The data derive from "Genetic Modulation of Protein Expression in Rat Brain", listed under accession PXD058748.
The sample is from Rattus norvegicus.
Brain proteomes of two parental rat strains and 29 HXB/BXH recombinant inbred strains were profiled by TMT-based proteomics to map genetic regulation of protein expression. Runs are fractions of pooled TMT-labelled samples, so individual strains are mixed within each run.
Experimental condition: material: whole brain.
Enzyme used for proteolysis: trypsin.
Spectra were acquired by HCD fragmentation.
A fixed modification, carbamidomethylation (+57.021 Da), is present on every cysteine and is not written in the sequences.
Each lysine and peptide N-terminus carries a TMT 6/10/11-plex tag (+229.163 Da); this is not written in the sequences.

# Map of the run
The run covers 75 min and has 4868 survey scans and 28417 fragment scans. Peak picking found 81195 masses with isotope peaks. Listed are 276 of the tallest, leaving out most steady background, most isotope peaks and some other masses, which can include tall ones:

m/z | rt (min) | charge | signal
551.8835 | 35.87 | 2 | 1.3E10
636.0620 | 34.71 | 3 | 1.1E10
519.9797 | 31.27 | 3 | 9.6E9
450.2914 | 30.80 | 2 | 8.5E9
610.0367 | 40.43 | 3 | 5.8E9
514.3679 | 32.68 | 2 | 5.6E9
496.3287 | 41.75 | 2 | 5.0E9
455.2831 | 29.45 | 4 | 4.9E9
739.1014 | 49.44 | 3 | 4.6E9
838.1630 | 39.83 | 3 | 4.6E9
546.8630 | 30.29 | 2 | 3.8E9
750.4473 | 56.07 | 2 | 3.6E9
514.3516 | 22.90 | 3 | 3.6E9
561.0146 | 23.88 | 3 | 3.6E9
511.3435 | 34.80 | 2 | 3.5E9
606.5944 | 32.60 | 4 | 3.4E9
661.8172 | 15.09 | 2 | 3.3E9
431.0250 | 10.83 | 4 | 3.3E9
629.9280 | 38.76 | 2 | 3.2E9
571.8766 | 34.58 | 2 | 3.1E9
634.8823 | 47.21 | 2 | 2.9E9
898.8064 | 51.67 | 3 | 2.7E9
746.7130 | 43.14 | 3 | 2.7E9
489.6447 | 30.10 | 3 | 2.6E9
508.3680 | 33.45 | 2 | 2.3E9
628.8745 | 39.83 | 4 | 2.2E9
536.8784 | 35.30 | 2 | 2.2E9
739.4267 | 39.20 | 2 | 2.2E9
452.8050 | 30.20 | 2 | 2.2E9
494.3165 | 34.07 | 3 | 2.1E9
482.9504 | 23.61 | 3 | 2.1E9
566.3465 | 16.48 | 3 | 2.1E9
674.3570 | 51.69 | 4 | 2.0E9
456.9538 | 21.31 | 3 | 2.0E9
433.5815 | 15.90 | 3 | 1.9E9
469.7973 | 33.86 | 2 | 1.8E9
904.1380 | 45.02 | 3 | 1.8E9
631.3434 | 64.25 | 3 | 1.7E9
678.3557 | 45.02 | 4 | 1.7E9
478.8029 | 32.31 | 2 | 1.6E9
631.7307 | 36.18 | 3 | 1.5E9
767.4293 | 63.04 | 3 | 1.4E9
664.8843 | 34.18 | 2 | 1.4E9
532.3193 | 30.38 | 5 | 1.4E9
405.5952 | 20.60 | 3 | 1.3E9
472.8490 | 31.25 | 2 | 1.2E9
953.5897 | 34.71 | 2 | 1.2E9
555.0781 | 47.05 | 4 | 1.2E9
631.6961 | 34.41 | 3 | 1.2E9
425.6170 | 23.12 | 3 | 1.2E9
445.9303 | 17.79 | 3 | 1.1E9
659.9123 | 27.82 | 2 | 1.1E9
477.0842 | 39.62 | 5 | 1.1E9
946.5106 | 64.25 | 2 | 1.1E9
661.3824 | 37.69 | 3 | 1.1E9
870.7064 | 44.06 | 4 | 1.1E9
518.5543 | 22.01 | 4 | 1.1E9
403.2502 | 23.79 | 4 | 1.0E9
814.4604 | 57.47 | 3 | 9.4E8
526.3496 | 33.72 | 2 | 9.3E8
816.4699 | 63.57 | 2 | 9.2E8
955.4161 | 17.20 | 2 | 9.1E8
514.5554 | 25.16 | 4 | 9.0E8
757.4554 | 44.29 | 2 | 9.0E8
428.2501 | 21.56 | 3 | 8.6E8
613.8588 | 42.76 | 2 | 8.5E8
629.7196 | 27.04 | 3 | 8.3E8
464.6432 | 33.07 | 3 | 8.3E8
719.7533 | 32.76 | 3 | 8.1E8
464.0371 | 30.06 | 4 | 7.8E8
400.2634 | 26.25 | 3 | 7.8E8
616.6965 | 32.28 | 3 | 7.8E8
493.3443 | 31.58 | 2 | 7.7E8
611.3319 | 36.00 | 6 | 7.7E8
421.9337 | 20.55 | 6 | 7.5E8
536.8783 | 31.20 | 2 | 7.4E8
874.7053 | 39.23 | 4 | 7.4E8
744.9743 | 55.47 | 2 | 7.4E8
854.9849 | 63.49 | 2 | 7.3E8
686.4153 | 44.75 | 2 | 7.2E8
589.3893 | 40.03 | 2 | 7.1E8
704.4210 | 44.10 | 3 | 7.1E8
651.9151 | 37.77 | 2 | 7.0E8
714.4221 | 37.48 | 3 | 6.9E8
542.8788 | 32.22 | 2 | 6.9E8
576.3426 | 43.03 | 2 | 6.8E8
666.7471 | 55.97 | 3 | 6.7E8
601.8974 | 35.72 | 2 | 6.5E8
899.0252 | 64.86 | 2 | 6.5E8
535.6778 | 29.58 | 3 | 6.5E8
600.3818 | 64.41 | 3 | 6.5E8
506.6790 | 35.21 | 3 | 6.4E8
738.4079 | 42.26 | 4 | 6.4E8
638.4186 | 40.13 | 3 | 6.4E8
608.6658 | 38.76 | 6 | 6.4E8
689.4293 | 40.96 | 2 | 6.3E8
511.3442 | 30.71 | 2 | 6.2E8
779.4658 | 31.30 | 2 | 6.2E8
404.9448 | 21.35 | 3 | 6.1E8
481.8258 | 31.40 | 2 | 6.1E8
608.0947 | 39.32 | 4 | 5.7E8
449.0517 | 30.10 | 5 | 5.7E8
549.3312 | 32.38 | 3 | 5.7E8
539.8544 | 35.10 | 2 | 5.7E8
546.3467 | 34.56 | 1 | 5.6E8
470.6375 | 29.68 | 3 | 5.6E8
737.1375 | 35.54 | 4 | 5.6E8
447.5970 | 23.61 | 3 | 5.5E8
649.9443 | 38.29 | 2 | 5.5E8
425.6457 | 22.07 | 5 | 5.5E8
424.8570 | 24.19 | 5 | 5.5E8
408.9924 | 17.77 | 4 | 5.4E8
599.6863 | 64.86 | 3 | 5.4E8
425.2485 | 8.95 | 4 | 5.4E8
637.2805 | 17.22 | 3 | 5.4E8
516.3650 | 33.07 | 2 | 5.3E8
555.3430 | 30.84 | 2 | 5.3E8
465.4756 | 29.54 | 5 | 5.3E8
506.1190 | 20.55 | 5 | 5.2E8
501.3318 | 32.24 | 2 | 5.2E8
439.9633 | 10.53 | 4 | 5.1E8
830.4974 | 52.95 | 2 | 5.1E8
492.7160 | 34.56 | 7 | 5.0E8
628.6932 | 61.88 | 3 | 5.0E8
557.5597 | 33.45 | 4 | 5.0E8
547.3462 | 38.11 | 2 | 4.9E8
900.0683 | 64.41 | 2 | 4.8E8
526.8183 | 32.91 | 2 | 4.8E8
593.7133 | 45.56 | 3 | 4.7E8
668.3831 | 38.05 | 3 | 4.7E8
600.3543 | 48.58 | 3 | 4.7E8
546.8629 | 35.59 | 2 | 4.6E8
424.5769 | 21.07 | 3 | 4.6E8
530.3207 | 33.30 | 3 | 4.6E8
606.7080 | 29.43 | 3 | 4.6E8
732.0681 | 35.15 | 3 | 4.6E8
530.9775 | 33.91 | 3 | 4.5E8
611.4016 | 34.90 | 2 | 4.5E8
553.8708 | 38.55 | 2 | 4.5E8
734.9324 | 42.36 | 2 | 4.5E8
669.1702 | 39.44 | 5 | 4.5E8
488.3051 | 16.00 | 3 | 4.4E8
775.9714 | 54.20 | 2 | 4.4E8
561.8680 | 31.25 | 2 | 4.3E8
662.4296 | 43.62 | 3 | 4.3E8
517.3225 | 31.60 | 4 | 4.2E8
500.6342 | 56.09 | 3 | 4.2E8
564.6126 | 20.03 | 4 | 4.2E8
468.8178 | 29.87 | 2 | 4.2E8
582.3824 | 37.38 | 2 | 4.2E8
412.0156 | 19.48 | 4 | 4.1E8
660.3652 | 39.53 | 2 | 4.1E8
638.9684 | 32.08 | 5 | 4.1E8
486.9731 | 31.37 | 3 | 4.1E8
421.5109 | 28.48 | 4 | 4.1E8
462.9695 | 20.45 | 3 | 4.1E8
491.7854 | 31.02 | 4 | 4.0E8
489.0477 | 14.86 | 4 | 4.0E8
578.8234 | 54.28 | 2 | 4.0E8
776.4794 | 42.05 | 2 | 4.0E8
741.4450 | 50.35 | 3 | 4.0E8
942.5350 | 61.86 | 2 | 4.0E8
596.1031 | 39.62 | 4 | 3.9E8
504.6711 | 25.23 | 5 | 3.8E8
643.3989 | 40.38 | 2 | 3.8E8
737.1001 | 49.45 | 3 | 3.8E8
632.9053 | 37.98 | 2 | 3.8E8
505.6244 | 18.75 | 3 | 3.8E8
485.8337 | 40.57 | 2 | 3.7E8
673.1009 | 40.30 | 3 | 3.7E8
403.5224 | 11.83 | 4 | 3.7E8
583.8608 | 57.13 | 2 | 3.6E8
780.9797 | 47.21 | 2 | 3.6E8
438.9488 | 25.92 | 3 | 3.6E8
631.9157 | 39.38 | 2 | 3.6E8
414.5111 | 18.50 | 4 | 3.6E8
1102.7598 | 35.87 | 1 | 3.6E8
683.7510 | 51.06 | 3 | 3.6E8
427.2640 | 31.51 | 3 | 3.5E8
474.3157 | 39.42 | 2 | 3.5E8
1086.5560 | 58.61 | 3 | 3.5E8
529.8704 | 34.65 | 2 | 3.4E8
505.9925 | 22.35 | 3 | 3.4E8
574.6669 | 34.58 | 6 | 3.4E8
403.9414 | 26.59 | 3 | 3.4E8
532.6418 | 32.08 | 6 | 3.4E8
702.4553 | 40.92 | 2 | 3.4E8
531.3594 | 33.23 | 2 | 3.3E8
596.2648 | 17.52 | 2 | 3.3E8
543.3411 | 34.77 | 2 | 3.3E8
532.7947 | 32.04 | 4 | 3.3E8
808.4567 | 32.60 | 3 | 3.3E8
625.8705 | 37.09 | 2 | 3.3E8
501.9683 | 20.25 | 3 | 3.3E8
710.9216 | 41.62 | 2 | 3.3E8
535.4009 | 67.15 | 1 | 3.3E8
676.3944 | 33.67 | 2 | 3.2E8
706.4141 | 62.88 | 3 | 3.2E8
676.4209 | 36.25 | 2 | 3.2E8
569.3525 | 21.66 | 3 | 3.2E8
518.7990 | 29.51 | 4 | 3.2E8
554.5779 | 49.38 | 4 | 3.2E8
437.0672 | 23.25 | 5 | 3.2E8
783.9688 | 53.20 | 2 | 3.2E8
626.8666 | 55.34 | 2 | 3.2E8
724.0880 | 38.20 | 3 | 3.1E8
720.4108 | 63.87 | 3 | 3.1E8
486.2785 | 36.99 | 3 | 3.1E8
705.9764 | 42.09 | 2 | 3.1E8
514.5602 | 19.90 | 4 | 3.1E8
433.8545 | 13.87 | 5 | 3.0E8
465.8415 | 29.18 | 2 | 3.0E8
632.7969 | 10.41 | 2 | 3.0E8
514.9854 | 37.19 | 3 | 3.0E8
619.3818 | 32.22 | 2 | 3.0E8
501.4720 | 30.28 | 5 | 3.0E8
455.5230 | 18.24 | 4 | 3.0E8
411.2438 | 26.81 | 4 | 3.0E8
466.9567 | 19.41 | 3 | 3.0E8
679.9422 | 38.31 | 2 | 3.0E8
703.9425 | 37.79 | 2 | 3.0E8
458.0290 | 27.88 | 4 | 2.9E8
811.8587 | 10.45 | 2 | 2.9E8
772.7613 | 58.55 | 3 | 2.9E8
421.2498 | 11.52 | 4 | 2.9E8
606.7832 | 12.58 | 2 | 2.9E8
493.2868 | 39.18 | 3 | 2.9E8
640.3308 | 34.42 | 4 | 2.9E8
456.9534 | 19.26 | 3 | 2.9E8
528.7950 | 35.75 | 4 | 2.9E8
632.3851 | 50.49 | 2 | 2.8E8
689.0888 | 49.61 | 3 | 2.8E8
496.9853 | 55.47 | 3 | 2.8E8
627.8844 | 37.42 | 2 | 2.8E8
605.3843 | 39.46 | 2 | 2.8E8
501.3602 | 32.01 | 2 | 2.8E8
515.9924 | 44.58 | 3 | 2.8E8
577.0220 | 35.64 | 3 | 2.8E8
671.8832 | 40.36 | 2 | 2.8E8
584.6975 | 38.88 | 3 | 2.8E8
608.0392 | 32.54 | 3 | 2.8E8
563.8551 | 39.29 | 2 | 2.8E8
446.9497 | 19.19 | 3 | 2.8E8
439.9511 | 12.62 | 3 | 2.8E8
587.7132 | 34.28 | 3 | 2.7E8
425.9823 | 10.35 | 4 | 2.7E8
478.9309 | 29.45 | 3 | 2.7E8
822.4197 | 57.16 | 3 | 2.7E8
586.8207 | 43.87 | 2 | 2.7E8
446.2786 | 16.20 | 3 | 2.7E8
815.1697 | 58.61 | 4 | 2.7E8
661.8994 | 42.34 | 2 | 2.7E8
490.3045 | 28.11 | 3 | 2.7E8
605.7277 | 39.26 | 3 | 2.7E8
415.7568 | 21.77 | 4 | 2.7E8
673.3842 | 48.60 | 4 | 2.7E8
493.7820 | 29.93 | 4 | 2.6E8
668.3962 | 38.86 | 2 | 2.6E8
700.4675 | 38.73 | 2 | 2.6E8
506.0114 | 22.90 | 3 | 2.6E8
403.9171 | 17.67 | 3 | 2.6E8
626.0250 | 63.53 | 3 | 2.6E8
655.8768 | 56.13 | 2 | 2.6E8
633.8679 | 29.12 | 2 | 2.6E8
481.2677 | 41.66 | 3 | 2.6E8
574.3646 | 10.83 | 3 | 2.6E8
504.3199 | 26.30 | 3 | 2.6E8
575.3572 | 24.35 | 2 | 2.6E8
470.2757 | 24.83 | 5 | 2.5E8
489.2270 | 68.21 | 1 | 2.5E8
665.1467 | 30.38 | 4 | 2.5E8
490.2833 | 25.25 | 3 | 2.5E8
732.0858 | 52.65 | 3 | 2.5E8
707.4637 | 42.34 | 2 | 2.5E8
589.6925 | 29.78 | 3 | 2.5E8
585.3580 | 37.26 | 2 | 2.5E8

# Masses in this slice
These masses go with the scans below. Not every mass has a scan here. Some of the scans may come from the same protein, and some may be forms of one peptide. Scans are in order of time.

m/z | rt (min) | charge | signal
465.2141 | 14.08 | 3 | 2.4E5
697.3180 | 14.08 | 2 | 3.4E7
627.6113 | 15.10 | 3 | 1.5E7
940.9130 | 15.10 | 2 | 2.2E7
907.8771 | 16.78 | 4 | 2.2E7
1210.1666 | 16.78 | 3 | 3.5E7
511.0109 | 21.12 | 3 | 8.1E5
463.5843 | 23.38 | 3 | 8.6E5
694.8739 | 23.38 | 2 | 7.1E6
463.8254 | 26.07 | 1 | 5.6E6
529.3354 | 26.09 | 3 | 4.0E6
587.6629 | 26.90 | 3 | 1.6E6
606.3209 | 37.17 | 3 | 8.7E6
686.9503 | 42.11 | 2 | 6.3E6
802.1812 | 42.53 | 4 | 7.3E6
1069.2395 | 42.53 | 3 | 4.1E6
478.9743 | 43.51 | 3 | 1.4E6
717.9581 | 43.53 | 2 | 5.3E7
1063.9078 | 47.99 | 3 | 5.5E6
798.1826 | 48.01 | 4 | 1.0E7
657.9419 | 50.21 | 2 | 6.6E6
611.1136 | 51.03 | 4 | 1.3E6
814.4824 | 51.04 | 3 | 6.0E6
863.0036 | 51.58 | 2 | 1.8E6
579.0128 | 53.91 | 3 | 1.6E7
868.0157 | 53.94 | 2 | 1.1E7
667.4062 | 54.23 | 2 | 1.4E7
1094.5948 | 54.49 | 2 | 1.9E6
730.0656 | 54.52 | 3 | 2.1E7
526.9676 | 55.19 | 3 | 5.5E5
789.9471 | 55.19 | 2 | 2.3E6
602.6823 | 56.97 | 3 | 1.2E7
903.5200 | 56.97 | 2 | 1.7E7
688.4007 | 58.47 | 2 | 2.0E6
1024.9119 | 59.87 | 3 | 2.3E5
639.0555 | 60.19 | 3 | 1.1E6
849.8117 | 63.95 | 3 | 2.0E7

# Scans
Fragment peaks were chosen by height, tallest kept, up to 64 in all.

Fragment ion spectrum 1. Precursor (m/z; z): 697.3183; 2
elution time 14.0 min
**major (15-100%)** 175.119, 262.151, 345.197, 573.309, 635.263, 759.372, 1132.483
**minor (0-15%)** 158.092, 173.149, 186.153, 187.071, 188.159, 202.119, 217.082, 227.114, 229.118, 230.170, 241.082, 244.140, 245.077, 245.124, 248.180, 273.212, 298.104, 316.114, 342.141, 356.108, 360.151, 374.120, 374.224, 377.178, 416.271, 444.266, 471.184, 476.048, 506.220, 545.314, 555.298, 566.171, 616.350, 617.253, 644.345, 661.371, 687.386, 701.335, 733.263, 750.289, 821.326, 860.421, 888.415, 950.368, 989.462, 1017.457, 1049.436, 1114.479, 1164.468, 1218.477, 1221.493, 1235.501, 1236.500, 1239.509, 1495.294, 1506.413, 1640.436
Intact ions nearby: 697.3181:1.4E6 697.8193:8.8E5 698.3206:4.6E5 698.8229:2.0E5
Interpreted peaks: y(1) 175.119 | y(2) 262.151 | y(3) 377.178 | y(4) 506.220 | y(5) 635.263 | y(6) 750.289 | y(7) 821.326 | y(8) 950.368 | y(9) 1049.436 | b(1) 345.197 | b(2) 444.266 | b(3) 573.309 | b(4) 644.345 | b(5) 759.372 | b(6) 888.415 | b(7) 1017.457 | b(8) 1132.483 | y(1)-NH3 158.092 | y(2)-H2O 244.140 | y(2)-NH3 245.124 | y(3)-NH3 360.151 | y(5)-H2O 617.253 | y(6)-NH3 733.263 | b(3)-H2O 555.298 | b(8)-H2O 1114.479 | a(2) 416.271 | a(3) 545.314 | a(4) 616.350 | a(6) 860.421 | a(7) 989.462 | AD internal 187.071 | DE-CO internal 217.082 | VE internal 229.118 | DE internal 245.077 | EAD-H2O internal 298.104 | EAD internal 316.114 | DEE-H2O internal 356.108 | DEE internal 374.120 | tag ion 230.170
Peptide: DVEADEEDSR (confidence 0.99)

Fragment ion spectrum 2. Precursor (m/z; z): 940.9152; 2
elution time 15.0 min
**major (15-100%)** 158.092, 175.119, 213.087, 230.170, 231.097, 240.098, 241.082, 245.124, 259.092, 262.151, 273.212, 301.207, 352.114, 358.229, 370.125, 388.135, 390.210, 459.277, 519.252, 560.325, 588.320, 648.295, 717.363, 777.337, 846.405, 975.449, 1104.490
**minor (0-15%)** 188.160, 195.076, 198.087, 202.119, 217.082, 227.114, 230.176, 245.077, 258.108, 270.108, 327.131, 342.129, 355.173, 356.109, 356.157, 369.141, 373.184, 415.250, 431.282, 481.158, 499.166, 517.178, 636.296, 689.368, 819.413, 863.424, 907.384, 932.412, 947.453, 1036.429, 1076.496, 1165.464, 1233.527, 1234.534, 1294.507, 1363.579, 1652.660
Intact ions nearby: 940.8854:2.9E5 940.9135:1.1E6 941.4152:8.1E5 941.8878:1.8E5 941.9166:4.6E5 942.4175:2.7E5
Interpreted peaks: y(1) 175.119 | y(2) 262.151 | y(3) 390.210 | y(4) 519.252 | y(5) 648.295 | y(6) 777.337 | b(1) 301.207 | b(2) 358.229 | b(3) 459.277 | b(4) 588.320 | b(5) 717.363 | b(6) 846.405 | b(7) 975.449 | b(8) 1104.490 | b(9) 1233.527 | y(1)-NH3 158.092 | y(2)-NH3 245.124 | y(3)-NH3 373.184 | a(1) 273.212 | a(3) 431.282 | a(4) 560.325 | a(5) 689.368 | a(7) 947.453 | a(8) 1076.496 | TE-H2O internal 213.087 | TE internal 231.097 | EQ-H2O internal 240.098 | EE-H2O internal 241.082 | EQ internal 258.108 | EE internal 259.092 | EEE-H2O internal 370.125 | EEE internal 388.135 | EEEE internal 517.178 | tag ion 230.170 | b(9) isotope 1234.534
Peptide: AGTEEEEEEEEQSR (confidence 0.99)

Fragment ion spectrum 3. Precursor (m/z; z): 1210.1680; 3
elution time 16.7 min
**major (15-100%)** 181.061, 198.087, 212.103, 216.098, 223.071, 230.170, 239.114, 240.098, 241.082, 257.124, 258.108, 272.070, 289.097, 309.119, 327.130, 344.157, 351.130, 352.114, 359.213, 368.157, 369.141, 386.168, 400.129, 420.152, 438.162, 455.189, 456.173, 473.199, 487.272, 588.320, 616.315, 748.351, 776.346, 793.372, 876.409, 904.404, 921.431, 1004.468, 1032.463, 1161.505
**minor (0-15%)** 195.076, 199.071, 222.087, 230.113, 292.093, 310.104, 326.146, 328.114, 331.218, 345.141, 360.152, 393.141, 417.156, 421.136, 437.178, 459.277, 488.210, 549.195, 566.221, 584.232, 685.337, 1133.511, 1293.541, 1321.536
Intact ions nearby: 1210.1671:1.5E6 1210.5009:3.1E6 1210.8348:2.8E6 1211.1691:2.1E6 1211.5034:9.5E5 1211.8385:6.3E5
Interpreted peaks: b(1) 359.213 | b(2) 487.272 | b(3) 616.315 | b(4) 776.346 | b(5) 904.404 | b(6) 1032.463 | b(7) 1161.505 | b(8) 1321.536 | y(4)-H2O 360.152 | y(5)-H2O 488.210 | a(1) 331.218 | a(2) 459.277 | a(3) 588.320 | a(4) 748.351 | a(5) 876.409 | a(6) 1004.468 | a(7) 1133.511 | a(8) 1293.541 | SQQ-H2O internal 326.146 | QES-H2O internal 327.130 | SQQ internal 344.157 | QES internal 345.141 | QQE-H2O internal 368.157 | QQE internal 386.168 | CQQ internal 417.156 | QQES internal 473.199 | tag ion 230.170
Peptide: EQECQQECQQESQQESQQESQQEQQGSS (confidence 0.90)

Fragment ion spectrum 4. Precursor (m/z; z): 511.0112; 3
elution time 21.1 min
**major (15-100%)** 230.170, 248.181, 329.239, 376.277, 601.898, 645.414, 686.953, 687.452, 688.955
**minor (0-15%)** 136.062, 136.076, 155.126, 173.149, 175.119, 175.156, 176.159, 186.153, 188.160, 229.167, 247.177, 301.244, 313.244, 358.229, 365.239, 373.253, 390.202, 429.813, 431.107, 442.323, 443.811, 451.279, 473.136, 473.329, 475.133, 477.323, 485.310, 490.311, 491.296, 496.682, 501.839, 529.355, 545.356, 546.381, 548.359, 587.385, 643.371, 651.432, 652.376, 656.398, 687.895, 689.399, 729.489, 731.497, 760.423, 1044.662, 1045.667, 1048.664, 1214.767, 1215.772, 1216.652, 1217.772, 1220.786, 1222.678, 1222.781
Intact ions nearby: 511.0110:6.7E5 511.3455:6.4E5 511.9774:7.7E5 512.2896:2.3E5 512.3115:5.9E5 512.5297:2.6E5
Interpreted peaks: y(1) 376.277 | y(2) 477.323 | y(3) 548.359 | y(4) 645.414 | y(5)++ 501.839 | y(6)++ 545.356 | y(7)++ 601.898 | b(1) 329.239 | b(2) 442.323 | b(3) 529.355 | b(4)++ 443.811 | a(1) 301.244 | tag ion 230.170
Peptide: VISKPATK (confidence 0.99)

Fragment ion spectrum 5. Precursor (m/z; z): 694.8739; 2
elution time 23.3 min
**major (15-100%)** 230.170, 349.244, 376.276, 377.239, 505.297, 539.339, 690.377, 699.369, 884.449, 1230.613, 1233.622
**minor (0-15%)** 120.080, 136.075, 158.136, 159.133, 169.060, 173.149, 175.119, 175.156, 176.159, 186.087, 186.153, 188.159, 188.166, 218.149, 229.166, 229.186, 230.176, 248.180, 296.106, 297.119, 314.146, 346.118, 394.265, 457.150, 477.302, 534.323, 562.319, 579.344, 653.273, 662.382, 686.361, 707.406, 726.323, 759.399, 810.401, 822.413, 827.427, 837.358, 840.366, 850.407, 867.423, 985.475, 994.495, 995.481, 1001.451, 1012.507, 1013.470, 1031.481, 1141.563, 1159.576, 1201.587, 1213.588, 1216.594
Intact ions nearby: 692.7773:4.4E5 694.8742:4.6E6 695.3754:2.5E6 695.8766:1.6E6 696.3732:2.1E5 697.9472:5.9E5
Interpreted peaks: y(1) 376.276 | y(2) 539.339 | y(3) 699.369 | y(4) 827.427 | y(5) 884.449 | y(6) 1012.507 | b(1) 377.239 | b(2) 505.297 | b(3) 562.319 | b(4) 690.377 | b(5) 850.407 | b(6) 1013.470 | y(4)-NH3 810.401 | y(5)-NH3 867.423 | y(6)-NH3 995.481 | a(1) 349.244 | a(2) 477.302 | a(3) 534.323 | a(4) 662.382 | a(5) 822.413 | a(6) 985.475 | precursor-NH3++ 686.361 | QG internal 186.087 | QGQ internal 314.146 | GQC internal 346.118 | Imm-F 120.080 | Imm-Y 136.075 | tag ion 230.170
Peptide: FQGQCYK (confidence 0.99)

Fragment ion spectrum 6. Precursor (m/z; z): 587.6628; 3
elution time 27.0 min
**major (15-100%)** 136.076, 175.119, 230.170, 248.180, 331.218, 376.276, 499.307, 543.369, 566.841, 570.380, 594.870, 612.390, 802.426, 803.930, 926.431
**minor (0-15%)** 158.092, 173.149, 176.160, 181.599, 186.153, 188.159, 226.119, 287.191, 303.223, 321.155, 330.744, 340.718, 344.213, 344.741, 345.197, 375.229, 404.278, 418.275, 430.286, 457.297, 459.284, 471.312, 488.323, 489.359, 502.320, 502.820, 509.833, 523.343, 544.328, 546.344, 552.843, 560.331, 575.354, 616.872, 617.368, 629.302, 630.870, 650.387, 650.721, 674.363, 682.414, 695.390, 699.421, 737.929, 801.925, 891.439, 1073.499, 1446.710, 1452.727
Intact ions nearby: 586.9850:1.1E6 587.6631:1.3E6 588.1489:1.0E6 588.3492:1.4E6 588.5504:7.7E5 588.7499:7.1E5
Interpreted peaks: y(1) 175.119 | y(4) 629.302 | y(7) 926.431 | y(8) 1073.499 | b(1) 331.218 | b(2)++ 344.741 | b(3)++ 418.275 | b(5)++ 502.320 | b(6)++ 566.841 | b(7)++ 630.870 | y(1)-NH3 158.092 | y(2)-NH3 321.155 | a(1) 303.223 | Imm-Y 136.076 | tag ion 230.170 | b(5)++ isotope 502.820
Peptide: TKFPAEQYYR (confidence 0.99)

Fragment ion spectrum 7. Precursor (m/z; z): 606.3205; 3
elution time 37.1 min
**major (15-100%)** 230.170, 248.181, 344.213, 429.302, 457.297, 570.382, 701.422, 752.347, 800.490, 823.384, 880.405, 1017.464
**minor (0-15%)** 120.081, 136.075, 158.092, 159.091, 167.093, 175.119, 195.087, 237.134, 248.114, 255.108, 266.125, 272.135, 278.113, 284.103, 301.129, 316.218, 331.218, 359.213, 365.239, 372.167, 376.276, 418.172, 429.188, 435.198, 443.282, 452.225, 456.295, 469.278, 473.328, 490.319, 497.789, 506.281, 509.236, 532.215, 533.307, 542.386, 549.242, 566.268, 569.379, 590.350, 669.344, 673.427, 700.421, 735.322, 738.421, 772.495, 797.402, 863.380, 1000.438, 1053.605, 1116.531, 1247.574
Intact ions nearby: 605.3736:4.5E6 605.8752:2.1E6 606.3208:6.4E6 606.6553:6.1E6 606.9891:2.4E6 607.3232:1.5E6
Interpreted peaks: y(1) 175.119 | y(3) 452.225 | y(4) 566.268 | y(5) 752.347 | y(6) 823.384 | y(7) 880.405 | y(8) 1017.464 | y(8)++ 509.236 | y(9) 1116.531 | y(10) 1247.574 | b(1) 344.213 | b(2) 457.297 | b(3) 570.382 | b(4) 701.422 | b(5) 800.490 | b(6)++ 469.278 | b(7)++ 497.789 | b(8)++ 533.307 | y(1)-NH3 158.092 | y(2)-NH3 272.135 | y(3)-NH3 435.198 | y(4)-NH3 549.242 | y(5)-NH3 735.322 | y(7)-NH3 863.380 | y(8)-NH3 1000.438 | a(1) 316.218 | a(2) 429.302 | a(3) 542.386 | a(4) 673.427 | a(5) 772.495 | HG-CO internal 167.093 | HG internal 195.087 | VH internal 237.134 | HGA internal 266.125 | NY internal 278.113 | WN internal 301.129 | AWN internal 372.167 | GAWN internal 429.188 | Imm-Y 136.075 | Imm-W 159.091 | tag ion 230.170
Peptide: NLLMVHGAWNYNR (confidence 0.99)

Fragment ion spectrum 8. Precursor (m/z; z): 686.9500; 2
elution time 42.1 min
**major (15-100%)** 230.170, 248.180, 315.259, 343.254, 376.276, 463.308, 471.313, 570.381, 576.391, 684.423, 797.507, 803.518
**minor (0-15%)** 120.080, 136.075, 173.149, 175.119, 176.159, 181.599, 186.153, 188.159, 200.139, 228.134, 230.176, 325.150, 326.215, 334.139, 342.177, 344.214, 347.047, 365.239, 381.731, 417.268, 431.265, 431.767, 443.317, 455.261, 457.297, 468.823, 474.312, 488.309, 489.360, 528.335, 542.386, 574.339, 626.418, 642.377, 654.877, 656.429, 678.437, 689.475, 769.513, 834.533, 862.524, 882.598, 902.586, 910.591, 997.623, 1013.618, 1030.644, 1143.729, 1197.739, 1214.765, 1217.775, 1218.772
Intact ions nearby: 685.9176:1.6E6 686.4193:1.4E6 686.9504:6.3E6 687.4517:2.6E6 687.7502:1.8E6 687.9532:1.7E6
Interpreted peaks: y(1) 376.276 | y(2) 463.308 | y(3) 576.391 | y(4) 689.475 | y(5) 803.518 | y(6) 902.586 | y(7) 1030.644 | b(1) 343.254 | b(2) 471.313 | b(3) 570.381 | b(4) 684.423 | b(5) 797.507 | b(6) 910.591 | b(7) 997.623 | y(7)-NH3 1013.618 | a(1) 315.259 | a(2) 443.317 | a(3) 542.386 | a(4) 656.429 | a(5) 769.513 | a(6) 882.598 | precursor-NH3++ 678.437 | QV-CO internal 200.139 | QV internal 228.134 | QVN internal 342.177 | QVNL internal 455.261 | tag ion 230.170
Peptide: LQVNLLSK (confidence 0.99)

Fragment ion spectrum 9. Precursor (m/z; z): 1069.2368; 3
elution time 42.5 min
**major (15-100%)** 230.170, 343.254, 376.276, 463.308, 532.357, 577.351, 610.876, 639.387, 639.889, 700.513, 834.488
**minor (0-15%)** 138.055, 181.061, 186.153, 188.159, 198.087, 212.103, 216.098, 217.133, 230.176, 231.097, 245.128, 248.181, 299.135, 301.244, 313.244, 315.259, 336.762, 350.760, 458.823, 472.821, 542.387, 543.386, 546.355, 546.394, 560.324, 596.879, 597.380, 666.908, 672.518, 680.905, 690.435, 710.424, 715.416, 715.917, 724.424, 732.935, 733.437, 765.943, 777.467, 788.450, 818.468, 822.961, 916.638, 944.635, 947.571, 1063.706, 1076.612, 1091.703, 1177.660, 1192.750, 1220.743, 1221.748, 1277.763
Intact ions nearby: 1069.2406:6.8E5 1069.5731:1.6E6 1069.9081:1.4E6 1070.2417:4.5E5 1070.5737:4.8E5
Interpreted peaks: y(1) 376.276 | y(2) 463.308 | y(3) 577.351 | y(4) 690.435 | y(5) 777.467 | y(6) 834.488 | y(7) 947.571 | y(8) 1076.612 | y(9) 1177.660 | b(1) 343.254 | b(2) 700.513 | b(2)++ 350.760 | b(4) 944.635 | b(4)++ 472.821 | b(5) 1091.703 | b(5)++ 546.355 | b(6) 1220.743 | b(6)++ 610.876 | b(7) 1277.763 | b(7)++ 639.387 | y(3)-NH3 560.324 | a(1) 315.259 | a(2) 672.518 | a(4) 916.638 | a(5) 1063.706 | a(6) 1192.750 | SQ-H2O internal 198.087 | SQ internal 216.098 | PF-CO internal 217.133 | TE internal 231.097 | PF internal 245.128 | tag ion 230.170 | b(7)++ isotope 639.889 | b(6) isotope 1221.748
Peptide: LKPFFEGM[Oxidation]SQSSSQTEIGSLNSK (confidence 0.99)

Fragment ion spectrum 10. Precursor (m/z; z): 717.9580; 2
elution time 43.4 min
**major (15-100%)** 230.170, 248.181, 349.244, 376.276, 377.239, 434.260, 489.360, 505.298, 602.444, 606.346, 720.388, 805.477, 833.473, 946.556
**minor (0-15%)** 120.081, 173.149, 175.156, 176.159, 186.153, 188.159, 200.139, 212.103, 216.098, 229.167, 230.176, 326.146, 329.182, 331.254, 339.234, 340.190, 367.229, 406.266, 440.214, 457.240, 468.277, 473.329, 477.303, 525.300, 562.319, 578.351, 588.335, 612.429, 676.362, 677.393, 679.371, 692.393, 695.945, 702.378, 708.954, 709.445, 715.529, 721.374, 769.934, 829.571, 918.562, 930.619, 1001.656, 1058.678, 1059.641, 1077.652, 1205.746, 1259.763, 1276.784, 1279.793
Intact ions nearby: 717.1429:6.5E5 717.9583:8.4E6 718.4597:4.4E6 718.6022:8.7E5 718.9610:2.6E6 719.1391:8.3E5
Interpreted peaks: y(1) 376.276 | y(2) 489.360 | y(3) 602.444 | y(4) 715.529 | y(5) 829.571 | y(6) 930.619 | y(7) 1001.656 | y(8) 1058.678 | b(1) 377.239 | b(2) 434.260 | b(3) 505.298 | b(4) 606.346 | b(5) 720.388 | b(6) 833.473 | b(7) 946.556 | b(8) 1059.641 | b(4)-H2O 588.335 | b(5)-H2O 702.378 | a(1) 349.244 | a(2) 406.266 | a(3) 477.303 | a(4) 578.351 | a(5) 692.393 | a(6) 805.477 | a(7) 918.562 | precursor-H2O++ 708.954 | precursor-NH3++ 709.445 | TN internal 216.098 | TNI internal 329.182 | Imm-F 120.081 | tag ion 230.170
Peptide: FGATNIILK (confidence 0.99)

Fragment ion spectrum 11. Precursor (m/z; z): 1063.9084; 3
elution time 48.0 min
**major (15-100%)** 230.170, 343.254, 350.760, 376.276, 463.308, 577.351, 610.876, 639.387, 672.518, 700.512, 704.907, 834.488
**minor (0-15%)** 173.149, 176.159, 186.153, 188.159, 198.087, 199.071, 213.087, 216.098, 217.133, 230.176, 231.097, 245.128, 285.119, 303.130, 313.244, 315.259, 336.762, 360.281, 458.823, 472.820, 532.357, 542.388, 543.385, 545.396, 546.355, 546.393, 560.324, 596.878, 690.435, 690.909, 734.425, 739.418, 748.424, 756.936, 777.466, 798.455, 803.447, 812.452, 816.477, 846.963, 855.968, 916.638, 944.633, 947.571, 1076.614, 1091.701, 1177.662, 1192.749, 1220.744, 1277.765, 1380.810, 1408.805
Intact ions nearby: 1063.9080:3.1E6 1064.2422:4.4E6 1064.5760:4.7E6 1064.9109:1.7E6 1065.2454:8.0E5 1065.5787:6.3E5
Against scan 9, this peptide measures about 15.99 Da lighter. Recurring here: scan 9's y(2), y(3), y(4), y(5), y(6), y(7), y(8) and y(9).
Interpreted peaks: y(1) 376.276 | y(2) 463.308 | y(3) 577.351 | y(4) 690.435 | y(5) 777.466 | y(6) 834.488 | y(7) 947.571 | y(8) 1076.614 | y(9) 1177.662 | b(1) 343.254 | b(2) 700.512 | b(2)++ 350.760 | b(4) 944.633 | b(4)++ 472.820 | b(5) 1091.701 | b(5)++ 546.355 | b(6) 1220.744 | b(6)++ 610.876 | b(7) 1277.765 | b(7)++ 639.387 | b(8) 1408.805 | b(8)++ 704.907 | b(9)++ 748.424 | b(10)++ 812.452 | b(11)++ 855.968 | y(3)-NH3 560.324 | y(6)-H2O 816.477 | b(9)-H2O++ 739.418 | b(10)-H2O++ 803.447 | b(11)-H2O++ 846.963 | a(1) 315.259 | a(2) 672.518 | a(4) 916.638 | a(6) 1192.749 | a(8) 1380.810 | SQ-H2O internal 198.087 | TE-H2O internal 213.087 | SQ internal 216.098 | PF-CO internal 217.133 | TE internal 231.097 | PF internal 245.128 | SQS-H2O internal 285.119 | SQS internal 303.130 | tag ion 230.170
Peptide: LKPFFEGMSQSSSQTEIGSLNSK (confidence 0.99)

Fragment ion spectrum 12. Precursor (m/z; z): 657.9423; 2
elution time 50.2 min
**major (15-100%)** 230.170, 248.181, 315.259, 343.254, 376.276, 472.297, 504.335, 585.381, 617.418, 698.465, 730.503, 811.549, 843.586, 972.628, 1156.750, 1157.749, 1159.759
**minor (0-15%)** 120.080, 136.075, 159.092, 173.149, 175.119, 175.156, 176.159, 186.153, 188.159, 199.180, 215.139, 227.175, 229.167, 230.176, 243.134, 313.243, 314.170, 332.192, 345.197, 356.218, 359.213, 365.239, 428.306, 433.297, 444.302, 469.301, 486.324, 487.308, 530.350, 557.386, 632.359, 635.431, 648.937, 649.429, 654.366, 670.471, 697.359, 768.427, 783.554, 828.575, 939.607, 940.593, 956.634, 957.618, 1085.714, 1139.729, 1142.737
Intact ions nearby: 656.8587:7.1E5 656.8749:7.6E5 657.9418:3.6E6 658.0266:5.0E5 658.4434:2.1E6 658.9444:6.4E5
Interpreted peaks: y(1) 376.276 | y(2) 504.335 | y(3) 617.418 | y(4) 730.503 | y(5) 843.586 | y(6) 972.628 | b(1) 343.254 | b(2) 472.297 | b(3) 585.381 | b(4) 698.465 | b(5) 811.549 | b(6) 939.607 | y(2)-H2O 486.324 | y(2)-NH3 487.308 | a(1) 315.259 | a(2) 444.302 | a(3) 557.386 | a(4) 670.471 | a(5) 783.554 | precursor-H2O++ 648.937 | precursor-NH3++ 649.429 | LL-CO internal 199.180 | EL-CO internal 215.139 | LL internal 227.175 | EL internal 243.134 | ELL internal 356.218 | ELLL internal 469.301 | tag ion 230.170
Peptide: LELLLQK (confidence 0.45) / LEILLQK (confidence 0.45)
The sequence fits with Ile and with Leu.

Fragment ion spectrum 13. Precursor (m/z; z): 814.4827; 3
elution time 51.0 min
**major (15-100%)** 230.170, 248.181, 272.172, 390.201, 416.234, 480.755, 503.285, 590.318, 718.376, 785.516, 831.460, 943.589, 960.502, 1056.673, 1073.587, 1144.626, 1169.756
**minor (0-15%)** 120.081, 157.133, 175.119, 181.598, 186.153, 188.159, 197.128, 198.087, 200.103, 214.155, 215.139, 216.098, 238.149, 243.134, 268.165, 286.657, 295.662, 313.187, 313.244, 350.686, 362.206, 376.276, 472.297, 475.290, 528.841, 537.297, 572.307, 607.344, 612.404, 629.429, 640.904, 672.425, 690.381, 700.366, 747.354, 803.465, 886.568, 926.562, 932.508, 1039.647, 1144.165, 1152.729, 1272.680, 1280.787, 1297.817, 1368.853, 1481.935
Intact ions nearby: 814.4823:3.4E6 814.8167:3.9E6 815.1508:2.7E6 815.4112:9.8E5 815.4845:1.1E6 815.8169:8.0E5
Interpreted peaks: y(1) 175.119 | y(2) 272.172 | y(3) 629.429 | y(5) 785.516 | y(6) 886.568 | y(7) 943.589 | y(7)++ 472.297 | y(8) 1056.673 | y(8)++ 528.841 | y(9) 1169.756 | y(10) 1297.817 | y(11) 1368.853 | y(12) 1481.935 | y(15)++ 926.562 | b(1) 390.201 | b(2) 503.285 | b(3) 590.318 | b(4) 718.376 | b(5) 831.460 | b(6) 960.502 | b(7) 1073.587 | b(8) 1144.626 | b(9) 1272.680 | y(3)-NH3 612.404 | y(8)-NH3 1039.647 | y(9)-NH3 1152.729 | y(10)-NH3 1280.787 | y(10)-NH3++ 640.904 | b(3)-H2O 572.307 | b(4)-H2O 700.366 | a(1) 362.206 | a(2) 475.290 | a(4) 690.381 | a(5) 803.465 | a(6) 932.508 | SQ-H2O internal 198.087 | AQ internal 200.103 | LE-CO internal 215.139 | SQ internal 216.098 | LE internal 243.134 | LAQ internal 313.187 | tag ion 230.170
Peptide: CISQLELAQLIGTGVKPR (confidence 0.99)

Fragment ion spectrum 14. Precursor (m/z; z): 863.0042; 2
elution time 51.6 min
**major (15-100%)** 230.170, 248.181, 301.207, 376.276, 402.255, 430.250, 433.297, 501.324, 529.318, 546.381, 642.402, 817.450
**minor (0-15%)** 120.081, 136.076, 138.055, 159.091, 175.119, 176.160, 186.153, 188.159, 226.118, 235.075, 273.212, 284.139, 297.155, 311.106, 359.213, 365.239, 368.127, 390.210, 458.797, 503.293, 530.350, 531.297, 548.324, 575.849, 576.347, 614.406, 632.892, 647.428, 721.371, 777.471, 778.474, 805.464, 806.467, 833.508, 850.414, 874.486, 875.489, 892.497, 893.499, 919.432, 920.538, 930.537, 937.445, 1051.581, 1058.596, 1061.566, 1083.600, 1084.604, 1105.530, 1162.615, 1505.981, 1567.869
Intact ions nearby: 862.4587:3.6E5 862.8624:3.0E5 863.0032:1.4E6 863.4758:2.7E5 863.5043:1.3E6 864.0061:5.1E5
Interpreted peaks: y(1) 376.276 | y(2) 433.297 | y(3) 546.381 | y(4) 647.428 | y(5) 833.508 | y(6) 920.538 | y(7) 1083.600 | b(1) 301.207 | b(2) 430.250 | b(3) 529.318 | b(4) 642.402 | b(5) 805.464 | b(6) 892.497 | b(6)-H2O 874.486 | a(1) 273.212 | a(2) 402.255 | a(3) 501.324 | a(4) 614.406 | a(5) 777.471 | Imm-Y 136.076 | Imm-W 159.091 | tag ion 230.170 | b(5) isotope 806.467
Peptide: AEVIYSWTLGK (confidence 0.99)

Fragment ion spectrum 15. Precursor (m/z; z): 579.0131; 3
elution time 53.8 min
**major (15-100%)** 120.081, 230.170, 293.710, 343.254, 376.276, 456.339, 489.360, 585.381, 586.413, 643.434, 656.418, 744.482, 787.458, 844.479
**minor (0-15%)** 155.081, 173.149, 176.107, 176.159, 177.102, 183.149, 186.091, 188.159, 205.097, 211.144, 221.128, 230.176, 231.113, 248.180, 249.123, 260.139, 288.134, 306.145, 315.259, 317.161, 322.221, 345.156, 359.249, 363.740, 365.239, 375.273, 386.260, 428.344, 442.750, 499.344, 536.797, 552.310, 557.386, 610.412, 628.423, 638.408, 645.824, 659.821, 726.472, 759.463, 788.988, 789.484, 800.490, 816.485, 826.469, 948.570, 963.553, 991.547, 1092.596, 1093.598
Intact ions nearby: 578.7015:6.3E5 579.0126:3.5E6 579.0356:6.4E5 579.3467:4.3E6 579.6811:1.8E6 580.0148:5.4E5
Interpreted peaks: y(1) 376.276 | y(2) 489.360 | y(3) 586.413 | y(3)++ 293.710 | y(4) 643.434 | y(4)++ 322.221 | y(5) 744.482 | y(7) 948.570 | b(1) 343.254 | b(2) 456.339 | b(3) 585.381 | b(4) 656.418 | b(5) 787.458 | b(6) 844.479 | b(7) 991.547 | b(8) 1092.596 | y(1)-NH3 359.249 | y(5)-H2O 726.472 | y(5)-H2O++ 363.740 | b(4)-H2O 638.408 | b(6)-H2O 826.469 | a(1) 315.259 | a(2) 428.344 | a(3) 557.386 | a(4) 628.423 | a(5) 759.463 | a(6) 816.485 | a(7) 963.553 | GP internal 155.081 | GF-CO internal 177.102 | PL-CO internal 183.149 | GF internal 205.097 | PL internal 211.144 | FT-CO internal 221.128 | FT-H2O internal 231.113 | FT internal 249.123 | GFT-H2O internal 288.134 | GFT internal 306.145 | Imm-F 120.081 | tag ion 230.170 | b(8) isotope 1093.598
Peptide: IIEAMGFTGPLK (confidence 0.99)

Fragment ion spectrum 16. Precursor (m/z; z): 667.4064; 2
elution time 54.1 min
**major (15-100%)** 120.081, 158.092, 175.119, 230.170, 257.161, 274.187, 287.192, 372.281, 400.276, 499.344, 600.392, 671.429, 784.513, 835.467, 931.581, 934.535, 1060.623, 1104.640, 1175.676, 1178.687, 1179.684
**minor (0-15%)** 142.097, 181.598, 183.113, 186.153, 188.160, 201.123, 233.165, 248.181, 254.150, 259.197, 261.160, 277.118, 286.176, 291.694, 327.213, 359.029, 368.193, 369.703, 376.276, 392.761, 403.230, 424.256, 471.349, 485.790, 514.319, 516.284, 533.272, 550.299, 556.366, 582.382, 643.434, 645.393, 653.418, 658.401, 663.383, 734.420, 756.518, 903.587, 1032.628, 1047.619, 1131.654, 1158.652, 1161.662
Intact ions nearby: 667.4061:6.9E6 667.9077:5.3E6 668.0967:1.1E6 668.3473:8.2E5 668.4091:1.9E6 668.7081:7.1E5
Interpreted peaks: y(1) 175.119 | y(2) 274.187 | y(3) 403.230 | y(4) 550.299 | y(5) 663.383 | y(6) 734.420 | y(7) 835.467 | y(8) 934.535 | y(9) 1047.619 | b(1) 287.192 | b(2) 400.276 | b(3) 499.344 | b(4) 600.392 | b(5) 671.429 | b(6) 784.513 | b(7) 931.581 | b(8) 1060.623 | y(1)-NH3 158.092 | y(2)-NH3 257.161 | y(4)-NH3 533.272 | b(4)-H2O 582.382 | b(5)-H2O 653.418 | a(1) 259.197 | a(2) 372.281 | a(3) 471.349 | a(5) 643.434 | a(6) 756.518 | a(7) 903.587 | a(8) 1032.628 | precursor-H2O++ 658.401 | VT-H2O internal 183.113 | VT internal 201.123 | LF-CO internal 233.165 | LF internal 261.160 | FE internal 277.118 | TAL internal 286.176 | Imm-F 120.081 | tag ion 230.170
Peptide: GLVTALFEVR (confidence 0.99)

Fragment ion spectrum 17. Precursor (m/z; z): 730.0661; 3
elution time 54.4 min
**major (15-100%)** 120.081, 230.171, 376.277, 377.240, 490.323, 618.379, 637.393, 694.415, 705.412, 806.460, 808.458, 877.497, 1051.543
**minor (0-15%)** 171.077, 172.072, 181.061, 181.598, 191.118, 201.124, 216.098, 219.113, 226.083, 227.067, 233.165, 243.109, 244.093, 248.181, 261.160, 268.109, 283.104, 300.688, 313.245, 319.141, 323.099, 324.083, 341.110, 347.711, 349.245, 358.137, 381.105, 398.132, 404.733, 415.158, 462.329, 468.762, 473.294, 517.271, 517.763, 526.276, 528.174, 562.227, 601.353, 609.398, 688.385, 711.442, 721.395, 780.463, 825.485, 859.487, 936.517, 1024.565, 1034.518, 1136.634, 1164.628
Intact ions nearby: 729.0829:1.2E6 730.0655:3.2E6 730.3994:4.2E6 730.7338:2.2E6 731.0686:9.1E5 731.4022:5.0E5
Interpreted peaks: y(1) 376.277 | y(3) 618.379 | y(4) 705.412 | y(5) 806.460 | y(6) 877.497 | y(7) 1024.565 | b(1) 377.240 | b(2) 490.323 | b(3) 637.393 | b(4) 694.415 | b(5) 808.458 | b(6) 936.517 | b(7) 1051.543 | b(8) 1164.628 | y(2)-NH3 473.294 | y(3)-NH3 601.353 | y(4)-NH3 688.385 | y(6)-H2O 859.487 | b(7)-NH3 1034.518 | a(1) 349.245 | a(2) 462.329 | a(3) 609.398 | a(5) 780.463 | a(8) 1136.634 | GN internal 172.072 | FA-CO internal 191.118 | SQ internal 216.098 | FA internal 219.113 | IF-CO internal 233.165 | NQ internal 243.109 | QD internal 244.093 | IF internal 261.160 | FGN internal 319.141 | NQD internal 358.137 | GNQD internal 415.158 | Imm-F 120.081 | tag ion 230.171
Peptide: FIFGNQDLFATSQNK (confidence 0.99)

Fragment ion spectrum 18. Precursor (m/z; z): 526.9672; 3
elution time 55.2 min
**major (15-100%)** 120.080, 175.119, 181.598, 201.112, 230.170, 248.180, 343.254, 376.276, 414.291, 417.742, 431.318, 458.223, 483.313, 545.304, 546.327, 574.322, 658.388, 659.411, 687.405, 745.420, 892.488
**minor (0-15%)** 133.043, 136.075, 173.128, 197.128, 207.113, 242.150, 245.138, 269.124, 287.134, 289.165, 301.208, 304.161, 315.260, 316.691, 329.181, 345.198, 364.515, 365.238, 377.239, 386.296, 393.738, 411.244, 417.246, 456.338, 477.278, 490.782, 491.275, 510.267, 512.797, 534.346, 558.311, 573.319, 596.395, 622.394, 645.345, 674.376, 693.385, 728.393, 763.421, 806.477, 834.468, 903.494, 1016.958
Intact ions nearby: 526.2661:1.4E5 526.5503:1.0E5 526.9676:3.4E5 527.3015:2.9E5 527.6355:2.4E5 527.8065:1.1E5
Interpreted peaks: y(1) 175.119 | y(2) 304.161 | y(3) 417.246 | y(4) 545.304 | y(5) 658.388 | y(6) 745.420 | y(7) 892.488 | b(1) 343.254 | b(2) 414.291 | b(3) 574.322 | b(4) 687.405 | b(5) 834.468 | y(2)-NH3 287.134 | y(6)-NH3 728.393 | b(6)-H2O 903.494 | a(1) 315.260 | a(2) 386.296 | a(3) 546.327 | a(4) 659.411 | a(5) 806.477 | IQ internal 242.150 | SIQ internal 329.181 | Imm-F 120.080 | Imm-C(cam) 133.043 | tag ion 230.170
Peptide: IACIFSIQLER (confidence 0.99)

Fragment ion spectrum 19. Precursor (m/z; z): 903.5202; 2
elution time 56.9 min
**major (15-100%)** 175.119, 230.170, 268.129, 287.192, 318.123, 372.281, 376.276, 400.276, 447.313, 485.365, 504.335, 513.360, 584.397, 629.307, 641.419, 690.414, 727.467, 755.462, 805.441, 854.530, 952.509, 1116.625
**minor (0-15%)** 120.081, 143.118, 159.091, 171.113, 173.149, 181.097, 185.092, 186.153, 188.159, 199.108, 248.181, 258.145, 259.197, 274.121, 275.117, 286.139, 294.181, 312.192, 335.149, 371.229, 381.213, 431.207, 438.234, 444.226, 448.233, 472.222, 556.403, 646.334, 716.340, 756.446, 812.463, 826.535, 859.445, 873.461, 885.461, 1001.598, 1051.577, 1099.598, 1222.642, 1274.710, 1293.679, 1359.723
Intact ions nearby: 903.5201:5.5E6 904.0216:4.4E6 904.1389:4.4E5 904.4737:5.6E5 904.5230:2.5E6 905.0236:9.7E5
Interpreted peaks: y(1) 376.276 | y(2) 447.313 | y(3) 504.335 | y(4) 690.414 | y(5) 805.441 | y(6) 952.509 | y(7) 1051.577 | y(9) 1222.642 | y(10) 1293.679 | b(1) 287.192 | b(2) 400.276 | b(3) 513.360 | b(4) 584.397 | b(5) 641.419 | b(6) 755.462 | b(7) 854.530 | b(8) 1001.598 | b(9) 1116.625 | b(11) 1359.723 | b(9)-NH3 1099.598 | a(1) 259.197 | a(2) 372.281 | a(3) 485.365 | a(4) 556.403 | a(6) 727.467 | a(7) 826.535 | Imm-F 120.081 | Imm-W 159.091 | tag ion 230.170
Peptide: GLLAGNVFDWGAK (confidence 0.99)

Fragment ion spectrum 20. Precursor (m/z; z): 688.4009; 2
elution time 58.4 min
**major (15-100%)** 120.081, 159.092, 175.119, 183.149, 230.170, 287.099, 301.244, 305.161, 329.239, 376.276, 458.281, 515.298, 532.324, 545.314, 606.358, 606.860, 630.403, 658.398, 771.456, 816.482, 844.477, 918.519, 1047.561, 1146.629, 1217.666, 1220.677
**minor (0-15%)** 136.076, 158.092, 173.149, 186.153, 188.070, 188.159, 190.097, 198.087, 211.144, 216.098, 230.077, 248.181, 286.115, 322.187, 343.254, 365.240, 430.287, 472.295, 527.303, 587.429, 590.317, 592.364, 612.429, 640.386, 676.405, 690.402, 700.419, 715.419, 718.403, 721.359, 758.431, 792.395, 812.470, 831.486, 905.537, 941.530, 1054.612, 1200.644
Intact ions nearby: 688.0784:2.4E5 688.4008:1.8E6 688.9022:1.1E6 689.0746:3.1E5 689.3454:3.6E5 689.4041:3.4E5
Interpreted peaks: y(1) 175.119 | y(2) 322.187 | y(4) 532.324 | y(5) 718.403 | y(6) 831.486 | y(7) 918.519 | y(8) 1047.561 | b(1) 329.239 | b(2) 458.281 | b(3) 545.314 | b(4) 658.398 | b(5) 844.477 | b(6) 941.530 | b(7) 1054.612 | y(1)-NH3 158.092 | y(2)-NH3 305.161 | y(4)-NH3 515.298 | b(3)-H2O 527.303 | b(4)-H2O 640.386 | a(1) 301.244 | a(2) 430.287 | a(4) 630.403 | a(5) 816.482 | PI-CO internal 183.149 | PI internal 211.144 | Imm-F 120.081 | Imm-W 159.092 | tag ion 230.170
Peptide: VESLWPIFR (confidence 0.99)

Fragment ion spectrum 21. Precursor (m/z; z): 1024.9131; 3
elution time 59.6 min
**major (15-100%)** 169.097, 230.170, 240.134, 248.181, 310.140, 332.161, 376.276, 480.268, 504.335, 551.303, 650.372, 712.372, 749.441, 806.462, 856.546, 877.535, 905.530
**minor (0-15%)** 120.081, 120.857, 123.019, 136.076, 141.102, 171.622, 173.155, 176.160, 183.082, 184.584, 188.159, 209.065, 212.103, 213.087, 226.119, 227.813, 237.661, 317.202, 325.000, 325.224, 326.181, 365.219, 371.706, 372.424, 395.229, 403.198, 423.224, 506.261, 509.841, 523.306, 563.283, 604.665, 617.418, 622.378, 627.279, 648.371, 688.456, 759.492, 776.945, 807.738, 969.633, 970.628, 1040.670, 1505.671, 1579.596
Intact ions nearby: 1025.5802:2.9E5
Interpreted peaks: y(1) 376.276 | y(2) 504.335 | y(3) 617.418 | y(4) 688.456 | y(5) 759.492 | y(6) 856.546 | y(7) 969.633 | y(8) 1040.670 | b(1) 317.202 | b(2) 480.268 | b(3) 551.303 | b(4) 650.372 | b(5) 749.441 | b(6) 806.462 | b(7) 905.530 | a(3) 523.306 | a(4) 622.378 | a(7) 877.535 | PA-CO internal 141.102 | PA internal 169.097 | PD internal 213.087 | GPA internal 226.119 | PAA internal 240.134 | PPD internal 310.140 | PAY internal 332.161 | PAYA internal 403.198 | PPDI internal 423.224 | PPDIM[Oxidation]G internal 627.279 | Imm-Y 136.076 | tag ion 230.170 | y(7) isotope 970.628
Peptide: SYAVVGVPPDIM[Oxidation]GIGPAYAIPAALQK (confidence 0.99)

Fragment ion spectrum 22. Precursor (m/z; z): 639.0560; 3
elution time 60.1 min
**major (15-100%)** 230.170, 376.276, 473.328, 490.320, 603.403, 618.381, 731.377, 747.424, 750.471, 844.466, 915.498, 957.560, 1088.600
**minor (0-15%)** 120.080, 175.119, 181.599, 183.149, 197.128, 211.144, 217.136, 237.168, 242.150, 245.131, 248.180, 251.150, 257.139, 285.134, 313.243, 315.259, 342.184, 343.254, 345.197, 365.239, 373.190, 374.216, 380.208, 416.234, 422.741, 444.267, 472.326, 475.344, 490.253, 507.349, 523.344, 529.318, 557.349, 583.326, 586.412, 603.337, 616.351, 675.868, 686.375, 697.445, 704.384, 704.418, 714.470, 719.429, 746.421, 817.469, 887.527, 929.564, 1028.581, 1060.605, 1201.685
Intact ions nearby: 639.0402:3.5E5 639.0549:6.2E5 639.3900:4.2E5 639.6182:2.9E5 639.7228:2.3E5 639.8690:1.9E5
Interpreted peaks: y(1) 376.276 | y(2) 473.328 | y(2)++ 237.168 | y(3) 586.412 | y(4) 714.470 | b(1) 343.254 | b(2) 490.320 | b(3) 618.381 | b(4) 747.424 | b(6) 957.560 | b(7) 1088.600 | b(8) 1201.685 | y(4)-NH3 697.445 | y(10)-H2O++ 704.418 | a(1) 315.259 | a(4) 719.429 | a(6) 929.564 | a(7) 1060.605 | PL-CO internal 183.149 | PL internal 211.144 | LM-CO internal 217.136 | LQ internal 242.150 | LM internal 245.131 | PLM internal 342.184 | MLQ internal 373.190 | PLMLQ internal 583.326 | Imm-F 120.080 | tag ion 230.170
Peptide: LFQEPLMLQIPK (confidence 0.99)
Probable co-eluting peptide: DALSDLALHFLNK (3+, m/z 639.04): b(2) 416.234 | b(3) 529.318 | y(3) 603.403 | b(4) 616.351 | b(5) 731.377 | y(4) 750.471 | b(6) 844.466 | y(5) 887.527 | b(7) 915.498 | b(8) 1028.581

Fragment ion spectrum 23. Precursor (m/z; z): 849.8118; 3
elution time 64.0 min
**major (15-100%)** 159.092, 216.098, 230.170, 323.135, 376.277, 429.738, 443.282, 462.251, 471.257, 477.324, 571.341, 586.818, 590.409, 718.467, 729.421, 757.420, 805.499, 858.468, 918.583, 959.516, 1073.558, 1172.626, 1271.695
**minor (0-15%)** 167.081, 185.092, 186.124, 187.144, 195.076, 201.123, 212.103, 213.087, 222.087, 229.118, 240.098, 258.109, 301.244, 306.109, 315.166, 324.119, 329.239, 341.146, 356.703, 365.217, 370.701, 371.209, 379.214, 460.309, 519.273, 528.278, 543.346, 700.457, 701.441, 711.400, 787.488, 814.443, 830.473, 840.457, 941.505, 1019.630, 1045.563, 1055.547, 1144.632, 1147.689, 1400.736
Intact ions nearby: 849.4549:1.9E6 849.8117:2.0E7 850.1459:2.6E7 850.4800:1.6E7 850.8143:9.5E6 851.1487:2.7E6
Interpreted peaks: y(1) 376.277 | y(2) 477.324 | y(3) 590.409 | y(4) 718.467 | y(5) 805.499 | y(6) 918.583 | y(7) 1019.630 | y(8) 1147.689 | b(1) 329.239 | b(2) 443.282 | b(3) 571.341 | b(4) 757.420 | b(5) 858.468 | b(6) 959.516 | b(7) 1073.558 | b(8) 1172.626 | b(9) 1271.695 | b(10) 1400.736 | y(4)-H2O 700.457 | y(4)-NH3 701.441 | y(5)-H2O 787.488 | y(11)-NH3++ 729.421 | b(5)-H2O 840.457 | b(6)-H2O 941.505 | b(7)-H2O 1055.547 | a(1) 301.244 | a(3) 543.346 | a(5) 830.473 | a(7) 1045.563 | a(8) 1144.632 | LS internal 201.123 | TN internal 216.098 | VE internal 229.118 | EQ-H2O internal 240.098 | EQ internal 258.109 | TNV internal 315.166 | Imm-W 159.092 | tag ion 230.170
Peptide: VNQWTTNVVEQTLSQLTK (confidence 0.99)

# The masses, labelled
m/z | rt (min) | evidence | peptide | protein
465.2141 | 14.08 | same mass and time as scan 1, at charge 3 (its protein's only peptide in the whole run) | DVEADEEDSR | Eif2s2 (rests on one peptide)
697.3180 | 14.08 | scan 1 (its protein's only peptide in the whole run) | DVEADEEDSR | Eif2s2 (rests on one peptide)
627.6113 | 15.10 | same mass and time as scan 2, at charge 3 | AGTEEEEEEEEQSR | Psmg1
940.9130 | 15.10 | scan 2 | AGTEEEEEEEEQSR | Psmg1
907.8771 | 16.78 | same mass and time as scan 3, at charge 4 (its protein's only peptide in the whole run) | EQECQQECQQESQQESQQESQQEQQGSS | S100a16 (rests on one peptide)
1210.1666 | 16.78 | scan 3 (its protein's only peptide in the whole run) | EQECQQECQQESQQESQQESQQEQQGSS | S100a16 (rests on one peptide)
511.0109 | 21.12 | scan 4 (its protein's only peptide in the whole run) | VISKPATK | Ccdc8 (rests on one peptide)
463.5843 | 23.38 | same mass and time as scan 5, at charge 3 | FQGQCYK | Vcan
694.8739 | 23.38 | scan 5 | FQGQCYK | Vcan
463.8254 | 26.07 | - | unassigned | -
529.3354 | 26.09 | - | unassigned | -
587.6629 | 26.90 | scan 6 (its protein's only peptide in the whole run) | TKFPAEQYYR | Tsn (rests on one peptide)
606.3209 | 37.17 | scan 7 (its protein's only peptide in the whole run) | NLLMVHGAWNYNR | Atp8a1 (rests on one peptide)
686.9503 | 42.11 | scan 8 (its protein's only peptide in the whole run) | LQVNLLSK | Kndc1 (rests on one peptide)
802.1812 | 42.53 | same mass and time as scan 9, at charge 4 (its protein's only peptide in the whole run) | LKPFFEGM[Oxidation]SQSSSQTEIGSLNSK | Pacs1 (rests on one peptide)
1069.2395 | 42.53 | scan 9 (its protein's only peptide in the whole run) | LKPFFEGM[Oxidation]SQSSSQTEIGSLNSK | Pacs1 (rests on one peptide)
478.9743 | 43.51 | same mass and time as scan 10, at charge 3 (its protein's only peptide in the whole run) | FGATNIILK | Lpgat1 (rests on one peptide)
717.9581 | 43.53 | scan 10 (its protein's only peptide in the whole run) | FGATNIILK | Lpgat1 (rests on one peptide)
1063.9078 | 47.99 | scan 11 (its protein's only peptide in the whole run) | LKPFFEGMSQSSSQTEIGSLNSK | Pacs1 (rests on one peptide)
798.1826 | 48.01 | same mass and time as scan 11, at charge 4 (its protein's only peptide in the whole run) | LKPFFEGMSQSSSQTEIGSLNSK | Pacs1 (rests on one peptide)
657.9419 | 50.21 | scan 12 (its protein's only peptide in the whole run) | LELLLQK (I or L uncertain) | Stag2 (rests on one peptide)
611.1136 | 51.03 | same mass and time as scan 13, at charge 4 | CISQLELAQLIGTGVKPR | Arfgef1
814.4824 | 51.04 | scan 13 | CISQLELAQLIGTGVKPR | Arfgef1
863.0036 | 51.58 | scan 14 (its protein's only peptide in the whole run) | AEVIYSWTLGK | Gabra3 (rests on one peptide)
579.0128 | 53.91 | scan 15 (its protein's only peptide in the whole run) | IIEAMGFTGPLK | Uqcc1 (rests on one peptide)
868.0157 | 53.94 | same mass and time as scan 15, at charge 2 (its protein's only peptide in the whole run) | IIEAMGFTGPLK | Uqcc1 (rests on one peptide)
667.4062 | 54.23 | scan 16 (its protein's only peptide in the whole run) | GLVTALFEVR | KIAA1549 homolog (D3Z9D0) (rests on one peptide)
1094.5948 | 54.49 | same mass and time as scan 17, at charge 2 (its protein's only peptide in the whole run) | FIFGNQDLFATSQNK | Itch (rests on one peptide)
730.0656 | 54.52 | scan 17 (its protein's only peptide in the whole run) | FIFGNQDLFATSQNK | Itch (rests on one peptide)
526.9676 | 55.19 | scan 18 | IACIFSIQLER | Arfgef1
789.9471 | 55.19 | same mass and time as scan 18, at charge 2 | IACIFSIQLER | Arfgef1
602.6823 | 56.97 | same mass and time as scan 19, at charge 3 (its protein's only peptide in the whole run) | GLLAGNVFDWGAK | Pank4 (rests on one peptide)
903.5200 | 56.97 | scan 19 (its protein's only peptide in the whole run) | GLLAGNVFDWGAK | Pank4 (rests on one peptide)
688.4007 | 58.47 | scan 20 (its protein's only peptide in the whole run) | VESLWPIFR | Bud31 (rests on one peptide)
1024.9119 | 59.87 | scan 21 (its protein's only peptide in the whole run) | SYAVVGVPPDIM[Oxidation]GIGPAYAIPAALQK | Acaa1a (or a close relative) (rests on one peptide)
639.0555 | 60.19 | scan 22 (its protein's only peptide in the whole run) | LFQEPLMLQIPK | Ctsl (rests on one peptide)
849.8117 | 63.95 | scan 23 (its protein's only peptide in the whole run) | VNQWTTNVVEQTLSQLTK | Dynlt1 (rests on one peptide)

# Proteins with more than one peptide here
- Scans 13 and 18: 2 peptides of Brefeldin A-inhibited guanine nucleotide-exchange protein 1 (Arfgef1, D4A631). These scans cover residues 983-993 and 1047-1064 of its 1846 residues.